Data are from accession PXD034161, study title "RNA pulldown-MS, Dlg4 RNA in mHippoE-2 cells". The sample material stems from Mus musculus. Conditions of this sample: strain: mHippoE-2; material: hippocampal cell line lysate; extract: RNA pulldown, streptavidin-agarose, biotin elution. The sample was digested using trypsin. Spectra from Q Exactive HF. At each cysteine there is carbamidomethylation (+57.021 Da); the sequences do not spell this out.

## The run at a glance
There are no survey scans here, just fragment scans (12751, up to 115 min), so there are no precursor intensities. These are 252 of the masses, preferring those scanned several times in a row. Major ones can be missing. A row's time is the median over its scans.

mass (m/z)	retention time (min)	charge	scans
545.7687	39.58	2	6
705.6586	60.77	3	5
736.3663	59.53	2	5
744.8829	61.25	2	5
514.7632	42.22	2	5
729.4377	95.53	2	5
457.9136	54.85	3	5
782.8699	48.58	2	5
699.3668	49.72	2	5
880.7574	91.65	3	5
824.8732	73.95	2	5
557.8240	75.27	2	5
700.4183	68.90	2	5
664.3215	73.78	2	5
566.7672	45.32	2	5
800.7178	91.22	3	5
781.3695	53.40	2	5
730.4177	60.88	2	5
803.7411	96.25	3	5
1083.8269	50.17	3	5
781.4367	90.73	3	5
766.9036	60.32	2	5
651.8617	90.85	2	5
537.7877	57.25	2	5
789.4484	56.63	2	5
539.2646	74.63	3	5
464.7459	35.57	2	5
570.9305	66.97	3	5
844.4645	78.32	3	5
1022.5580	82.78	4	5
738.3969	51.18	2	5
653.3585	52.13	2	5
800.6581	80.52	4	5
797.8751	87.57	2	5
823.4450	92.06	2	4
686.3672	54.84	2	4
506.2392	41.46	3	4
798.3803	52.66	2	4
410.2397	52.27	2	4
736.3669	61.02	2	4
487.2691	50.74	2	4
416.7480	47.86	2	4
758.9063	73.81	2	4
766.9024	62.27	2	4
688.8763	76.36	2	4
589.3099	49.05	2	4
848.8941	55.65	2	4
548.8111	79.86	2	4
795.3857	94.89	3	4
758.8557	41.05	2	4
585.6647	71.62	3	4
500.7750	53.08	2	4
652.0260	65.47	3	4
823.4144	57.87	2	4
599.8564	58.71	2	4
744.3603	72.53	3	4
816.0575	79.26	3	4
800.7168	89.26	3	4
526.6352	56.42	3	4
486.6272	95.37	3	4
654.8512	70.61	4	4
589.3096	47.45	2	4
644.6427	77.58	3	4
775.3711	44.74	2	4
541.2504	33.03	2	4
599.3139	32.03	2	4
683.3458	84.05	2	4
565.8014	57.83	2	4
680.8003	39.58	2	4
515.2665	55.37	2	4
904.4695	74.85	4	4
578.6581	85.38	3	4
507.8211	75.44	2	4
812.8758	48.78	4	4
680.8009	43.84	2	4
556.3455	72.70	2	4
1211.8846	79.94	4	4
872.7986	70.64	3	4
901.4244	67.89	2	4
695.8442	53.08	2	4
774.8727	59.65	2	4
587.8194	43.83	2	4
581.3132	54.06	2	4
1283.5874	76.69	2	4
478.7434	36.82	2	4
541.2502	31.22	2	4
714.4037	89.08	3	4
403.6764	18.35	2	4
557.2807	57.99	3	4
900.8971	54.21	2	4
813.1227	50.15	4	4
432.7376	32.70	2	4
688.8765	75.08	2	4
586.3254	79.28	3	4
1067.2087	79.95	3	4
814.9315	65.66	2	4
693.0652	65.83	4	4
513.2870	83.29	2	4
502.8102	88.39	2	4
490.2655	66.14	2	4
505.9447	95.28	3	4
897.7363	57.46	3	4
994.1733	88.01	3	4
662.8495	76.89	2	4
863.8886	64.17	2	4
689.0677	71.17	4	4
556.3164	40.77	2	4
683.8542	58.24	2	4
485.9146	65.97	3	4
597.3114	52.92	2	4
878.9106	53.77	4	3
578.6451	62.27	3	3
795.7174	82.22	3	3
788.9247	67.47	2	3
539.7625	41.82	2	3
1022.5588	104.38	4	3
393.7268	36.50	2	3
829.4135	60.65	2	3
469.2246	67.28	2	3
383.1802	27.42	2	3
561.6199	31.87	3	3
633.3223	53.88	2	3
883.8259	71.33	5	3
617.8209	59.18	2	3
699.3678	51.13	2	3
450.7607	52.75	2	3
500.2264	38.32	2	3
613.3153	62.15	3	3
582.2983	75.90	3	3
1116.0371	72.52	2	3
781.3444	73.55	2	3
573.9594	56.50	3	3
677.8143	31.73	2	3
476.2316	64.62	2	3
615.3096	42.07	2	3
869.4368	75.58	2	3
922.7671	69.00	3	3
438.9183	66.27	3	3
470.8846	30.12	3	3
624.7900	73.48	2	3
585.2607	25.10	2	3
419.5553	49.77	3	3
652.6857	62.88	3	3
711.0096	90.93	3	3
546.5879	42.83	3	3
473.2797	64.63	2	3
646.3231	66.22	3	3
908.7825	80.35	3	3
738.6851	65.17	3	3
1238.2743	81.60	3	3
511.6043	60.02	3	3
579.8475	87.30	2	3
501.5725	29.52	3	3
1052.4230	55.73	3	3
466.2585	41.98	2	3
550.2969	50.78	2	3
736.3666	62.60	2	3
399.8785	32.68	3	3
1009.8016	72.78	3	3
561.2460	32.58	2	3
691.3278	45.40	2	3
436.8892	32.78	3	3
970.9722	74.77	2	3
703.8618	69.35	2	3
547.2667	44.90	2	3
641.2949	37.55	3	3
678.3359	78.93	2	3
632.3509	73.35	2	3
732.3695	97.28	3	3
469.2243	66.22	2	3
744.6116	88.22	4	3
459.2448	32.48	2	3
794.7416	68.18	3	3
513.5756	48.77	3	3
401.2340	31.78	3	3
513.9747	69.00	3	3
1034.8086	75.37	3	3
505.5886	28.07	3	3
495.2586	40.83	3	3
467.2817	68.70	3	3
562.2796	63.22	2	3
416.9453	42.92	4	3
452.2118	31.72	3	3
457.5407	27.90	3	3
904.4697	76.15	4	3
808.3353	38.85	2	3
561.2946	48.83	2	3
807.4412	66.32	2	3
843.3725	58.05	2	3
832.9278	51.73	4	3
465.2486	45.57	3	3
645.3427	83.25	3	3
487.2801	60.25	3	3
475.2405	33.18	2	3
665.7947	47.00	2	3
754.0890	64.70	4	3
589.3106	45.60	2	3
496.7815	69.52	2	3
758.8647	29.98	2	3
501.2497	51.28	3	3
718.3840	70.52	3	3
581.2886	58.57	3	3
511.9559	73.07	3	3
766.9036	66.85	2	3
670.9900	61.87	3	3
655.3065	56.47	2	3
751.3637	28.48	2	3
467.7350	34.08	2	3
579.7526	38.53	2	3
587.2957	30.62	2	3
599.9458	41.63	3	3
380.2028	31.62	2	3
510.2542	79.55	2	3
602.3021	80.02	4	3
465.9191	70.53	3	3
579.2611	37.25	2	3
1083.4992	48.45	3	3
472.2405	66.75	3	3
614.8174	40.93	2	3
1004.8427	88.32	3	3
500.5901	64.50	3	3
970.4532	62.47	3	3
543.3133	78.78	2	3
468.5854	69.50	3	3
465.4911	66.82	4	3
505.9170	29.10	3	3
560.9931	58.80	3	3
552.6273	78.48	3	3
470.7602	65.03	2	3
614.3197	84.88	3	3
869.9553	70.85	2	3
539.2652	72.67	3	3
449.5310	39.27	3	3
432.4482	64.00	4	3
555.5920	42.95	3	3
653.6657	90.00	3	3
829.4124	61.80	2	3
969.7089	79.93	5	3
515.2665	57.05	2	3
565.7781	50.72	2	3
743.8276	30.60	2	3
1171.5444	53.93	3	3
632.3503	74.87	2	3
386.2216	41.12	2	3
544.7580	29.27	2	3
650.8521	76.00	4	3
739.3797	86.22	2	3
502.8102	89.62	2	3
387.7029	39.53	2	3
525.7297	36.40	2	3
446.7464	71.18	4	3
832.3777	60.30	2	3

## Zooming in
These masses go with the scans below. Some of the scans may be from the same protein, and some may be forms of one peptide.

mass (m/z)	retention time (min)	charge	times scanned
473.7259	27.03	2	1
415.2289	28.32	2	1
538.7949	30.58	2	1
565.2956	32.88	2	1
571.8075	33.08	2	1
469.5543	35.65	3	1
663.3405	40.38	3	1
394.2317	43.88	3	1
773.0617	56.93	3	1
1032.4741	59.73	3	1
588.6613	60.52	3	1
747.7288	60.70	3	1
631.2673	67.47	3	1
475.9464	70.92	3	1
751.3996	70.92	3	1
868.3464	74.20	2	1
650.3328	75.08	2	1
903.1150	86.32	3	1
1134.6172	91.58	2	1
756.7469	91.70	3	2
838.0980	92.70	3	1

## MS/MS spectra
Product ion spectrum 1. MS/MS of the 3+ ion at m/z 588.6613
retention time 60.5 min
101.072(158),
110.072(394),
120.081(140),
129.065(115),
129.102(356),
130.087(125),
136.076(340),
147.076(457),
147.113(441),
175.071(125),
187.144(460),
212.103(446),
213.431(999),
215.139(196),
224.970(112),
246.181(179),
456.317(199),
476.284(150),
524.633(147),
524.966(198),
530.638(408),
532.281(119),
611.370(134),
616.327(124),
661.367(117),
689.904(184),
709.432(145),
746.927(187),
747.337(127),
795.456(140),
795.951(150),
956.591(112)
Candidate sequences:
* SSPNSAIGVHSSLAPLVK | fairly confident
Peaks accounted for: 110.072 is immonium H, 129.102 is y1-H2O, 130.087 is y1-NH3, 147.076 is a2, 147.113 is y1, 175.071 is b2, 246.181 is y2, 456.317 is y4, 476.284 is y9²⁺, 530.638 is y16³⁺, 689.904 is y14²⁺, 746.927 is y15²⁺, 795.456 is y16²⁺, 795.951 is y16²⁺ isotope

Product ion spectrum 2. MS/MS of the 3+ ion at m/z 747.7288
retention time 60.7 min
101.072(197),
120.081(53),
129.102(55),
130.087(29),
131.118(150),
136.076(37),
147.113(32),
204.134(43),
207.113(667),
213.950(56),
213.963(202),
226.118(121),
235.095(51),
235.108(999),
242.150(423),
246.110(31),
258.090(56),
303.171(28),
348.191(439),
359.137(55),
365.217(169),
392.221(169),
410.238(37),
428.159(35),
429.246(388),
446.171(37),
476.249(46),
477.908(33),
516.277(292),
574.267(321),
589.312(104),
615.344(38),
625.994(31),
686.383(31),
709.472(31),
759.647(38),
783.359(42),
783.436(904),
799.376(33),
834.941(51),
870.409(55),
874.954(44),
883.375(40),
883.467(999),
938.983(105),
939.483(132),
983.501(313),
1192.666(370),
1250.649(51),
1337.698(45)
Candidate sequences:
* SFLQPCTSKPQAIPAVSPQGK | confident
Peaks accounted for: 101.072 is immonium Q, 120.081 is immonium F, 129.102 is y1-H2O, 130.087 is y1-NH3, 147.113 is y1, 204.134 is y2, 207.113 is a2, 226.118 is internal-QP, 235.108 is b2, 242.150 is internal-LQ, 258.090 is internal-PC, 348.191 is b3, 359.137 is internal-PCT, 392.221 is y8²⁺, 410.238 is internal-PQAI, 429.246 is y4, 446.171 is internal-PCTS, 476.249 is b4, 516.277 is y5, 574.267 is internal-PCTSK, 615.344 is y6, 686.383 is y7, 783.436 is y8, 834.941 is y16²⁺, 874.954 is y17-NH3²⁺, 883.467 is y17²⁺, 938.983 is y18-NH3²⁺, 939.483 is y18-NH3²⁺ isotope, 1192.666 is y12

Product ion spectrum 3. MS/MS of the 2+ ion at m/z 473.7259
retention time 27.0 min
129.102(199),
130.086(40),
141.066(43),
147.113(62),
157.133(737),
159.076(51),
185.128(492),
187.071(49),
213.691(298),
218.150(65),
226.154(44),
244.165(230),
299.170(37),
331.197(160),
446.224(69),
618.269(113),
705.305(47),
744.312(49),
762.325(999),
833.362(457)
Candidate sequences:
* LAGSGDDSPK | confident
Peaks accounted for: 129.102 is y1-H2O, 130.086 is y1-NH3, 147.113 is y1, 157.133 is a2, 185.128 is b2, 226.154 is y2-H2O, 244.165 is y2, 331.197 is y3, 446.224 is y4, 618.269 is y6, 705.305 is y7, 744.312 is y8-H2O, 762.325 is y8, 833.362 is y9

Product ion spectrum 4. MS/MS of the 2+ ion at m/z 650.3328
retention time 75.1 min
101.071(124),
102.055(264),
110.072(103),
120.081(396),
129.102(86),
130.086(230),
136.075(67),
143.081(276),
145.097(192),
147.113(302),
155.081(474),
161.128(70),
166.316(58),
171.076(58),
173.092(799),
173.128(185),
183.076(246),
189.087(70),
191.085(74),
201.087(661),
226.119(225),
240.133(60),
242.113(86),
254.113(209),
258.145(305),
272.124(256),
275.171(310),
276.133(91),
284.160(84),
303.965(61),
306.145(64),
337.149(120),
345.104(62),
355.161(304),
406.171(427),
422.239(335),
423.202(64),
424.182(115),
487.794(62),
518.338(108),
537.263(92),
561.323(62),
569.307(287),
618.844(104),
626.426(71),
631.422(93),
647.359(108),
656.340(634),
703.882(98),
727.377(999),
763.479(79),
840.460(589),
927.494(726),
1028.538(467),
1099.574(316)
Candidate sequences:
* EAATSLASFFQK | confident
Peaks accounted for: 101.071 is immonium Q, 102.055 is a1, 120.081 is immonium F, 129.102 is y1-H2O, 130.086 is y1-NH3, 143.081 is internal-AA, 147.113 is y1, 171.076 is internal-TS-H2O, 173.092 is a2, 183.076 is b2-H2O, 189.087 is internal-TS, 201.087 is b2, 254.113 is b3-H2O, 258.145 is y2-NH3, 272.124 is b3, 275.171 is y2, 276.133 is internal-FQ, 306.145 is internal-ASF, 355.161 is b4-H2O, 422.239 is y3, 423.202 is internal-FFQ, 569.307 is y4, 656.340 is y5, 727.377 is y6, 840.460 is y7, 927.494 is y8, 1028.538 is y9, 1099.574 is y10

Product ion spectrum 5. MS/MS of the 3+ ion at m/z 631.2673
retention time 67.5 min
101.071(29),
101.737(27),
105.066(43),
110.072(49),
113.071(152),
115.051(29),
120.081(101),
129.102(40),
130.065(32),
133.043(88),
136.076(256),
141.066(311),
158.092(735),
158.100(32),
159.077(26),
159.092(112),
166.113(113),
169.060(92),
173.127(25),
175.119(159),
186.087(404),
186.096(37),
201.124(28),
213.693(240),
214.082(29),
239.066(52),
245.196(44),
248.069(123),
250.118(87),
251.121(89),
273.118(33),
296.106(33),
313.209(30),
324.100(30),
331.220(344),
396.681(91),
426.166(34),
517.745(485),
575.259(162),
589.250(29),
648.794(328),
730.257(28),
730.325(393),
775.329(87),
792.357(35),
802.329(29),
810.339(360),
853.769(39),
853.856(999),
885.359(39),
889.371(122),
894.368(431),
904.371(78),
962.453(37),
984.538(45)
Candidate sequences:
* NASCYFDIEWCDRR | confident
Peaks accounted for: 120.081 is immonium F, 133.043 is immonium C(cam), 136.076 is immonium Y, 141.066 is internal-AS-H2O, 158.092 is a2, 159.077 is internal-AS, 159.092 is immonium W, 166.113 is y2²⁺, 169.060 is b2-NH3, 175.119 is y1, 186.087 is b2, 248.069 is internal-SC, 273.118 is b3, 296.106 is internal-CY-CO, 313.209 is y2-H2O, 324.100 is internal-CY, 331.220 is y2, 396.681 is y5²⁺, 426.166 is internal-YFD, 517.745 is y7²⁺, 575.259 is y8²⁺, 589.250 is y4-NH3, 648.794 is y9²⁺, 730.325 is y10²⁺, 775.329 is y5-NH3, 792.357 is y5, 810.339 is y11²⁺, 853.856 is y12²⁺, 889.371 is y13²⁺, 904.371 is y6-NH3

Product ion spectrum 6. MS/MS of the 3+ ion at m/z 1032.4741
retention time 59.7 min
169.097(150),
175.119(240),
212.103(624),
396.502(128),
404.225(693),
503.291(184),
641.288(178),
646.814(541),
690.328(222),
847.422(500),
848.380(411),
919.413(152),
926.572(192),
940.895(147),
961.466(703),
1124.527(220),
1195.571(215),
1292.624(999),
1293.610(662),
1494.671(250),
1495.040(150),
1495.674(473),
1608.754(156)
Candidate sequences:
* AVSTEM(+15.99)NVAGDSPNVLDSPAYNSQEVTQR | fairly confident
Peaks accounted for: 169.097 is internal-PA, 175.119 is y1, 212.103 is internal-PN, 404.225 is y3, 503.291 is y4, 646.814 is y11²⁺, 690.328 is y12²⁺, 847.422 is y7, 848.380 is b8, 919.413 is b9, 961.466 is y8, 1124.527 is y9, 1195.571 is y10, 1292.624 is y11, 1494.671 is y13

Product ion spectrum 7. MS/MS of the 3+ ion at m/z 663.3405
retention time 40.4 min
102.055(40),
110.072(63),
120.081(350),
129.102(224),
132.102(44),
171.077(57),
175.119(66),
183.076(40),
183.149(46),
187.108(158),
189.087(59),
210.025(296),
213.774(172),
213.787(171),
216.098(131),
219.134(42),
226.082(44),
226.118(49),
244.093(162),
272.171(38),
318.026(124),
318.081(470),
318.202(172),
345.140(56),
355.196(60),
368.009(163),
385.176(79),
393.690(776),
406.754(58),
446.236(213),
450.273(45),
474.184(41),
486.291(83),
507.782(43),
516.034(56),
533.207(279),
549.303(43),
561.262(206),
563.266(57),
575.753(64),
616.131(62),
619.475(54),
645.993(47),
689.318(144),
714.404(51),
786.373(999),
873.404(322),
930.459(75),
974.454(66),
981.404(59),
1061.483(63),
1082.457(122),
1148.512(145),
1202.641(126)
Candidate sequences:
* KPEKPLFSSTSPQDSSPR | confident
Peaks accounted for: 102.055 is immonium E, 120.081 is immonium F, 171.077 is internal-ST-H2O, 175.119 is y1, 189.087 is internal-ST, 216.098 is internal-QD-CO, 226.118 is internal-PQ, 244.093 is internal-QD, 272.171 is y2, 355.196 is b3, 385.176 is y7-NH3²⁺, 393.690 is y7²⁺, 446.236 is y4, 507.782 is b9²⁺, 549.303 is b10-H2O²⁺, 561.262 is y5, 689.318 is y6, 786.373 is y7, 873.404 is y8, 930.459 is y17²⁺, 974.454 is y9, 1061.483 is y10, 1148.512 is y11, 1202.641 is b11

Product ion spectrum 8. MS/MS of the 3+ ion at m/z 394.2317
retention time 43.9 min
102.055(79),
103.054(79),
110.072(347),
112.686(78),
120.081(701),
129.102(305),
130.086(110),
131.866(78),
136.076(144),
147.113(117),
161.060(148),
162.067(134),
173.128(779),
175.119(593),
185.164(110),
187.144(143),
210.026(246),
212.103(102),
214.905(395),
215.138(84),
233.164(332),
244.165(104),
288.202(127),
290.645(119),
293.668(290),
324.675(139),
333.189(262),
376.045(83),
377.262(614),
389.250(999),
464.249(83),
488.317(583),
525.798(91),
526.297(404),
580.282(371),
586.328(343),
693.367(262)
Candidate sequences:
* IQHSNIVTLR | confident
Peaks accounted for: 110.072 is immonium H, 175.119 is y1, 288.202 is y2, 290.645 is b5²⁺, 389.250 is y3, 488.317 is y4, 580.282 is b5, 693.367 is b6

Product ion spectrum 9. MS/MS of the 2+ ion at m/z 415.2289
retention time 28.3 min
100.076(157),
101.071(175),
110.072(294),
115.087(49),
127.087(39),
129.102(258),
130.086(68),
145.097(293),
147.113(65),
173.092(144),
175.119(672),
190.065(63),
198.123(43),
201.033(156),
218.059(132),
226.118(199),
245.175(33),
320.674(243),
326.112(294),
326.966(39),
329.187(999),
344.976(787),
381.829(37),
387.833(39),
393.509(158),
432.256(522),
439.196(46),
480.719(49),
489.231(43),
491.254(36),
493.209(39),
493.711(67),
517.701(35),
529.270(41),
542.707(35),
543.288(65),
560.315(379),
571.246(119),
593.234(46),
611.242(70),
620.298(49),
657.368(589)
Candidate sequences:
* ATPQGVTR | fairly confident
Peaks accounted for: 101.071 is immonium Q, 145.097 is a2, 173.092 is b2, 175.119 is y1, 198.123 is internal-PQ-CO, 226.118 is internal-PQ, 320.674 is y6-NH3²⁺, 329.187 is y6²⁺, 432.256 is y4, 543.288 is y5-NH3, 560.315 is y5, 657.368 is y6

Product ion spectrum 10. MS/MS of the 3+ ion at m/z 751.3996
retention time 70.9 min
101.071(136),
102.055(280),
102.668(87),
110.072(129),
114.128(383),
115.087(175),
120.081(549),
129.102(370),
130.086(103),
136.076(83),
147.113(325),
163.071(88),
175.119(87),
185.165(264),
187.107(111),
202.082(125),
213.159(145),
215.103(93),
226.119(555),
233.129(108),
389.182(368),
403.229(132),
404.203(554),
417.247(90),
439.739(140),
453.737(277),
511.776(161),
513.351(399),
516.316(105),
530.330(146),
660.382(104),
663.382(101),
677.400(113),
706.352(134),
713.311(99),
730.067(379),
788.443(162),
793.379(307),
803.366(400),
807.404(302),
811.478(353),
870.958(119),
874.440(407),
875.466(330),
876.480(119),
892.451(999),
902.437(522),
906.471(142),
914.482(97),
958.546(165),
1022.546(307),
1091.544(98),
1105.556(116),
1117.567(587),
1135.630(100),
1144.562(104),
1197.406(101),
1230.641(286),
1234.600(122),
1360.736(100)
Candidate sequences:
* (-17.03)-QTLVSHGSVPQLFSQM(+15.99)PIRK | confident
Peaks accounted for: 101.071 is immonium Q, 110.072 is immonium H, 120.081 is immonium F, 129.102 is y1-H2O, 130.086 is y1-NH3, 147.113 is y1, 185.165 is internal-LV-CO, 187.107 is internal-VS, 213.159 is internal-LV, 226.119 is internal-PQ, 511.776 is y8²⁺, 513.351 is y4, 660.382 is y5, 706.352 is b7, 730.067 is precursor-CH4SO³⁺, 788.443 is y6, 793.379 is b8, 811.478 is y7-CH4SO, 870.958 is y15²⁺, 874.440 is b9-H2O, 875.466 is y7, 892.451 is b9, 914.482 is y16²⁺, 958.546 is y8-CH4SO, 1022.546 is y8, 1117.567 is b11, 1135.630 is y9, 1230.641 is b12, 1360.736 is y11

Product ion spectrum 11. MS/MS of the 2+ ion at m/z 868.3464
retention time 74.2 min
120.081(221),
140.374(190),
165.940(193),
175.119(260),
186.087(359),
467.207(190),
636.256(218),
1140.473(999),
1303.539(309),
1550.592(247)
Compared with scan 5, this peptide measures about 156.10 Da lighter. Recurring here: scan 5's b2 and y1. Shifted by that mass: scan 5's y5 to 636.256 (y4 here).
Candidate sequences:
* NASCYFDIEWCDR | fairly confident
Peaks accounted for: 120.081 is immonium F, 175.119 is y1, 186.087 is b2, 636.256 is y4, 1140.473 is y8, 1303.539 is y9, 1550.592 is y11

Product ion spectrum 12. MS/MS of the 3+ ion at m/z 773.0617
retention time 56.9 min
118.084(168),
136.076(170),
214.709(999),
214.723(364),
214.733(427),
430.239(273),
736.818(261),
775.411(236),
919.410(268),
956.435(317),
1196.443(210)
Candidate sequences:
* YLRPSASPITVNVNCTNPGTR | tentative
Peaks accounted for: 136.076 is immonium Y, 430.239 is y4, 775.411 is b7, 919.410 is y8

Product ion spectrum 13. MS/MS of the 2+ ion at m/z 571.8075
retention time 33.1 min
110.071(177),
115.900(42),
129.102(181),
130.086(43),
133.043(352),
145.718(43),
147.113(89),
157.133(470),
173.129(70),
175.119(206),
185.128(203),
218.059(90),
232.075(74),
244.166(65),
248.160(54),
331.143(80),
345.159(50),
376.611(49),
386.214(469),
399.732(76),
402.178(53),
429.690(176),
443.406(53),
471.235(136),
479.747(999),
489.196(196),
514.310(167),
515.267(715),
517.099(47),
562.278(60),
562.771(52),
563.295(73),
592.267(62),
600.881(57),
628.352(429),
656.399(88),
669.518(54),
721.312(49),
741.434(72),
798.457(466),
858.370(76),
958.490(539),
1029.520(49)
Candidate sequences:
* LACGLNKPNR | confident
Peaks accounted for: 133.043 is immonium C(cam), 157.133 is a2, 175.119 is y1, 185.128 is b2, 218.059 is internal-CG, 232.075 is internal-AC, 331.143 is internal-CGL, 345.159 is b3, 386.214 is y3, 399.732 is y7²⁺, 402.178 is b4, 471.235 is y8-NH3²⁺, 479.747 is y8²⁺, 514.310 is y4, 515.267 is b5, 563.295 is precursor-NH3²⁺, 628.352 is y5, 741.434 is y6, 798.457 is y7, 958.490 is y8, 1029.520 is y9

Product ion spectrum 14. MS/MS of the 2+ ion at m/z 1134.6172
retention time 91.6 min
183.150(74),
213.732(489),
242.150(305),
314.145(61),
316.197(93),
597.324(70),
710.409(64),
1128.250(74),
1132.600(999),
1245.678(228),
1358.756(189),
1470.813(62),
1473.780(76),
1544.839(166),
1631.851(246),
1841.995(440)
Candidate sequences:
* LQGQPISADLLPSTYIEGLPR | fairly confident
Peaks accounted for: 242.150 is b2, 314.145 is internal-QGQ, 597.324 is internal-PISADL, 1132.600 is y10, 1245.678 is y11, 1358.756 is y12, 1473.780 is y13, 1544.839 is y14, 1631.851 is y15, 1841.995 is y17

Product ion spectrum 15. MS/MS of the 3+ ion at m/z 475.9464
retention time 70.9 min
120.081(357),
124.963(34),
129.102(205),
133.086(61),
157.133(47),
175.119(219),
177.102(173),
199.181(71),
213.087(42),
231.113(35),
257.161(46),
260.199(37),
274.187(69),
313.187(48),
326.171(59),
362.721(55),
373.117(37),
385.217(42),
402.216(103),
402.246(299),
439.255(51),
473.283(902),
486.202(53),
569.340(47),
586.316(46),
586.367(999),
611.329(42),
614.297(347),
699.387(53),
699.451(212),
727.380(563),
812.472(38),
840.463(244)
Candidate sequences:
* KLCPDLLLAQVR | confident
Peaks accounted for: 175.119 is y1, 213.087 is internal-PD, 257.161 is y2-NH3, 274.187 is y2, 313.187 is internal-LAQ, 326.171 is internal-PDL, 373.117 is internal-CPD, 385.217 is y3-NH3, 402.216 is b3, 402.246 is y3, 439.255 is internal-PDLL, 473.283 is y4, 486.202 is internal-LCPD, 569.340 is y5-NH3, 586.367 is y5, 614.297 is b5, 699.387 is a6, 699.451 is y6, 727.380 is b6, 812.472 is a7, 840.463 is b7

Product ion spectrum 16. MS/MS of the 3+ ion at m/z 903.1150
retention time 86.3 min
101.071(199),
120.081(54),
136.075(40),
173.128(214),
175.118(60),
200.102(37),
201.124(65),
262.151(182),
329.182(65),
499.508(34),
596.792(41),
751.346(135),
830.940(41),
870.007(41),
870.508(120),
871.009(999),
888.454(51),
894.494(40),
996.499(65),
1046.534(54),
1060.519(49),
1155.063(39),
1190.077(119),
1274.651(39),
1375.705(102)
Candidate sequences:
* SLQADTTNTDTALTTLEEALADKER | fairly confident
Peaks accounted for: 101.071 is immonium Q, 173.128 is a2, 175.118 is y1, 201.124 is b2, 329.182 is b3, 830.940 is y15²⁺, 888.454 is y16²⁺, 1046.534 is y19²⁺, 1060.519 is y9, 1190.077 is y22²⁺, 1274.651 is y11, 1375.705 is y12

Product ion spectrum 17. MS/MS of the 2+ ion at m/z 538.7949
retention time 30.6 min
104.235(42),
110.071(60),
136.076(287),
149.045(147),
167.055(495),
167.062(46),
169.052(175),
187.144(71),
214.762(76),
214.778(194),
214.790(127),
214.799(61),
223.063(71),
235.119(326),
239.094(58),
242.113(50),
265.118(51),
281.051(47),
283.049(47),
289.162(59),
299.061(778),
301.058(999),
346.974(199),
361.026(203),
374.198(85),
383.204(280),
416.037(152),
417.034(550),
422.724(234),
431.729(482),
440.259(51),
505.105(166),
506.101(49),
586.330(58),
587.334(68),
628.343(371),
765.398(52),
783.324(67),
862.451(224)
Candidate sequences:
* ITPHTSPAPR | fairly confident
Peaks accounted for: 110.071 is immonium H, 187.144 is a2, 374.198 is y7-H2O²⁺, 383.204 is y7²⁺, 422.724 is y8-H2O²⁺, 431.729 is y8²⁺, 440.259 is y4, 628.343 is y6, 765.398 is y7, 862.451 is y8

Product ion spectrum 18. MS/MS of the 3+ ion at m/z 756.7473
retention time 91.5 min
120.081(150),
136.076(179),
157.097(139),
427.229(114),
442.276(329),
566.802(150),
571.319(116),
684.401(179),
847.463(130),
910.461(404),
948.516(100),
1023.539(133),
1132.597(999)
Candidate sequences:
* LQGQPISADLLPSTYIEGLPR | fairly confident
Peaks accounted for: 136.076 is immonium Y, 427.229 is b4, 442.276 is y4, 566.802 is y10²⁺, 571.319 is y5, 684.401 is y6, 847.463 is y7, 910.461 is b9, 948.516 is y8, 1023.539 is b10, 1132.597 is y10

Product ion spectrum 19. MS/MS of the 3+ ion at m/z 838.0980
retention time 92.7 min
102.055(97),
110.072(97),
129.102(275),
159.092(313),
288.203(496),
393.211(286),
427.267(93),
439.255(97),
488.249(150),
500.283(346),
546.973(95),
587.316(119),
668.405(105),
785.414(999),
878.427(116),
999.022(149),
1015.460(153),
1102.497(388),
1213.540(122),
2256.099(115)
Candidate sequences:
* KQGLLQWLDSLQSDDPTSPDLR | fairly confident
Peaks accounted for: 159.092 is immonium W, 288.203 is y2, 393.211 is y7²⁺, 427.267 is b4, 500.283 is y4, 587.316 is y5, 668.405 is b6, 785.414 is y7, 1015.460 is y9, 1102.497 is y10, 1213.540 is y11-NH3, 2256.099 is y20

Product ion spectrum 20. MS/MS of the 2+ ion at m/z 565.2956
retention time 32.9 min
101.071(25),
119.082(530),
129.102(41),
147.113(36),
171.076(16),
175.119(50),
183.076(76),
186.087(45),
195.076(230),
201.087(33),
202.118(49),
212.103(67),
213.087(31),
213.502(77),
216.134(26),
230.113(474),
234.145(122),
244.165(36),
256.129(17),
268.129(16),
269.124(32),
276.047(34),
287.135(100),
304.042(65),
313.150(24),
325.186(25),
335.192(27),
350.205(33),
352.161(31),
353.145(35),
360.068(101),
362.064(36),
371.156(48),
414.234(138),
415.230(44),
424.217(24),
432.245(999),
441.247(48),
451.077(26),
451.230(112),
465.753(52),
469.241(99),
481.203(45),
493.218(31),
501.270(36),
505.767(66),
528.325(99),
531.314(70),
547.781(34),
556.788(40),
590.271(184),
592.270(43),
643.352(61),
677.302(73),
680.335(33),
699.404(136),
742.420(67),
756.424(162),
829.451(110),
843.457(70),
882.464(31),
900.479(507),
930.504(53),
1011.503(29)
Candidate sequences:
* TQGSGPAVPTSK | confident
Peaks accounted for: 101.071 is immonium Q, 129.102 is y1-H2O, 147.113 is y1, 186.087 is internal-QG, 202.118 is a2, 212.103 is b2-H2O, 213.087 is b2-NH3, 216.134 is y2-H2O, 230.113 is b2, 234.145 is y2, 269.124 is b3-H2O, 287.135 is b3, 313.150 is internal-SGPA, 325.186 is internal-GPAV, 335.192 is y3, 350.205 is y7²⁺, 414.234 is y4-H2O, 432.245 is y4, 505.767 is y11-H2O²⁺, 531.314 is y5, 556.788 is precursor-NH3²⁺, 680.335 is b8-H2O, 699.404 is y7, 756.424 is y8, 843.457 is y9, 882.464 is y10-H2O, 900.479 is y10, 1011.503 is y11-NH3

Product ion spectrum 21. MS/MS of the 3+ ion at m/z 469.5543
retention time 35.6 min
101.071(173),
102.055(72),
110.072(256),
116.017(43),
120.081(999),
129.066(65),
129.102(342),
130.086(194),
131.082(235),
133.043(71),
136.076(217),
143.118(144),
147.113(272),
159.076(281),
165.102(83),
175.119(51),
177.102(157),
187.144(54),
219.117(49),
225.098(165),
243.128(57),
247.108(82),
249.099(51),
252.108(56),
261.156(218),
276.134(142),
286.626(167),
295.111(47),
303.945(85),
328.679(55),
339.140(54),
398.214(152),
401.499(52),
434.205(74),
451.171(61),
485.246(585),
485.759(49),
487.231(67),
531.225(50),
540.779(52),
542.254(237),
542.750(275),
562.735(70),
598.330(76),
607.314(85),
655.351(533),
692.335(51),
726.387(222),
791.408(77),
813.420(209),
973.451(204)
Candidate sequences:
* TGFQCSAGISHNK | confident
Peaks accounted for: 101.071 is immonium Q, 110.072 is immonium H, 120.081 is immonium F, 129.066 is internal-AG, 129.102 is y1-H2O, 130.086 is y1-NH3, 131.082 is y2²⁺, 133.043 is immonium C(cam), 147.113 is y1, 159.076 is b2, 225.098 is internal-SH, 243.128 is y4²⁺, 252.108 is internal-HN, 261.156 is y2, 276.134 is internal-FQ, 339.140 is internal-SHN, 398.214 is y3, 434.205 is b4, 485.246 is y4, 487.231 is y9²⁺, 542.254 is y10-H2O²⁺, 542.750 is y10-NH3²⁺, 598.330 is y5, 655.351 is y6, 726.387 is y7, 813.420 is y8, 973.451 is y9

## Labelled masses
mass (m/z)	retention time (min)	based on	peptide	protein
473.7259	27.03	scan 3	LAGSGDDSPK	Ppp1r18
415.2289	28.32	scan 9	ATPQGVTR	Larp4
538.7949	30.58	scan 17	ITPHTSPAPR	Pan3
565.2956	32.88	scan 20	TQGSGPAVPTSK	Polh
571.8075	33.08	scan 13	LACGLNKPNR	Polh
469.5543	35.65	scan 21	TGFQCSAGISHNK	Polh
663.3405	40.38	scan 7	KPEKPLFSSTSPQDSSPR	Nfib
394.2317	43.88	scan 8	IQHSNIVTLR	Pan3
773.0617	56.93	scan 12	YLRPSASPITVNVNCTNPGTR (uncertain)	Tcaf1, if the peptide is right
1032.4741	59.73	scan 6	AVSTEM(+15.99)NVAGDSPNVLDSPAYNSQEVTQR	Polh
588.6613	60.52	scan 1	SSPNSAIGVHSSLAPLVK	Tcaf1
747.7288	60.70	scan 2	SFLQPCTSKPQAIPAVSPQGK	Polh
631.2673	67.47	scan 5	NASCYFDIEWCDRR	Fscn1
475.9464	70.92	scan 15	KLCPDLLLAQVR	Polh
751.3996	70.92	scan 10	(-17.03)-QTLVSHGSVPQLFSQM(+15.99)PIRK	Polh
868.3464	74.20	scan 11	NASCYFDIEWCDR	Fscn1
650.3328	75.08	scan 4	EAATSLASFFQK	Polh
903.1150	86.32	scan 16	SLQADTTNTDTALTTLEEALADKER	Erc1
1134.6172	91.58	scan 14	LQGQPISADLLPSTYIEGLPR	Polh
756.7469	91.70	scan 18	LQGQPISADLLPSTYIEGLPR	Polh
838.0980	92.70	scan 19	KQGLLQWLDSLQSDDPTSPDLR	Polh

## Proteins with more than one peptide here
- Scans 2, 4, 6, 10, 13, 14, 15, 18, 19, 20 and 21: 10 peptides of DNA polymerase eta (Polh, Q9JJN0). These scans cover residues 70-81, 132-152, 167-188, 207-219, 224-253, 462-485, 580-608 and 643-663 of its 694 residues.
- Scans 5 and 11: 2 peptides of Fascin (Fscn1, Q61553). These scans cover residues 331-344 of its 493 residues.
- Scans 8 and 17: 2 peptides of PAN2-PAN3 deadenylation complex subunit Pan3 (Pan3, Q640Q5). These scans cover residues 349-358 and 543-552 of its 887 residues.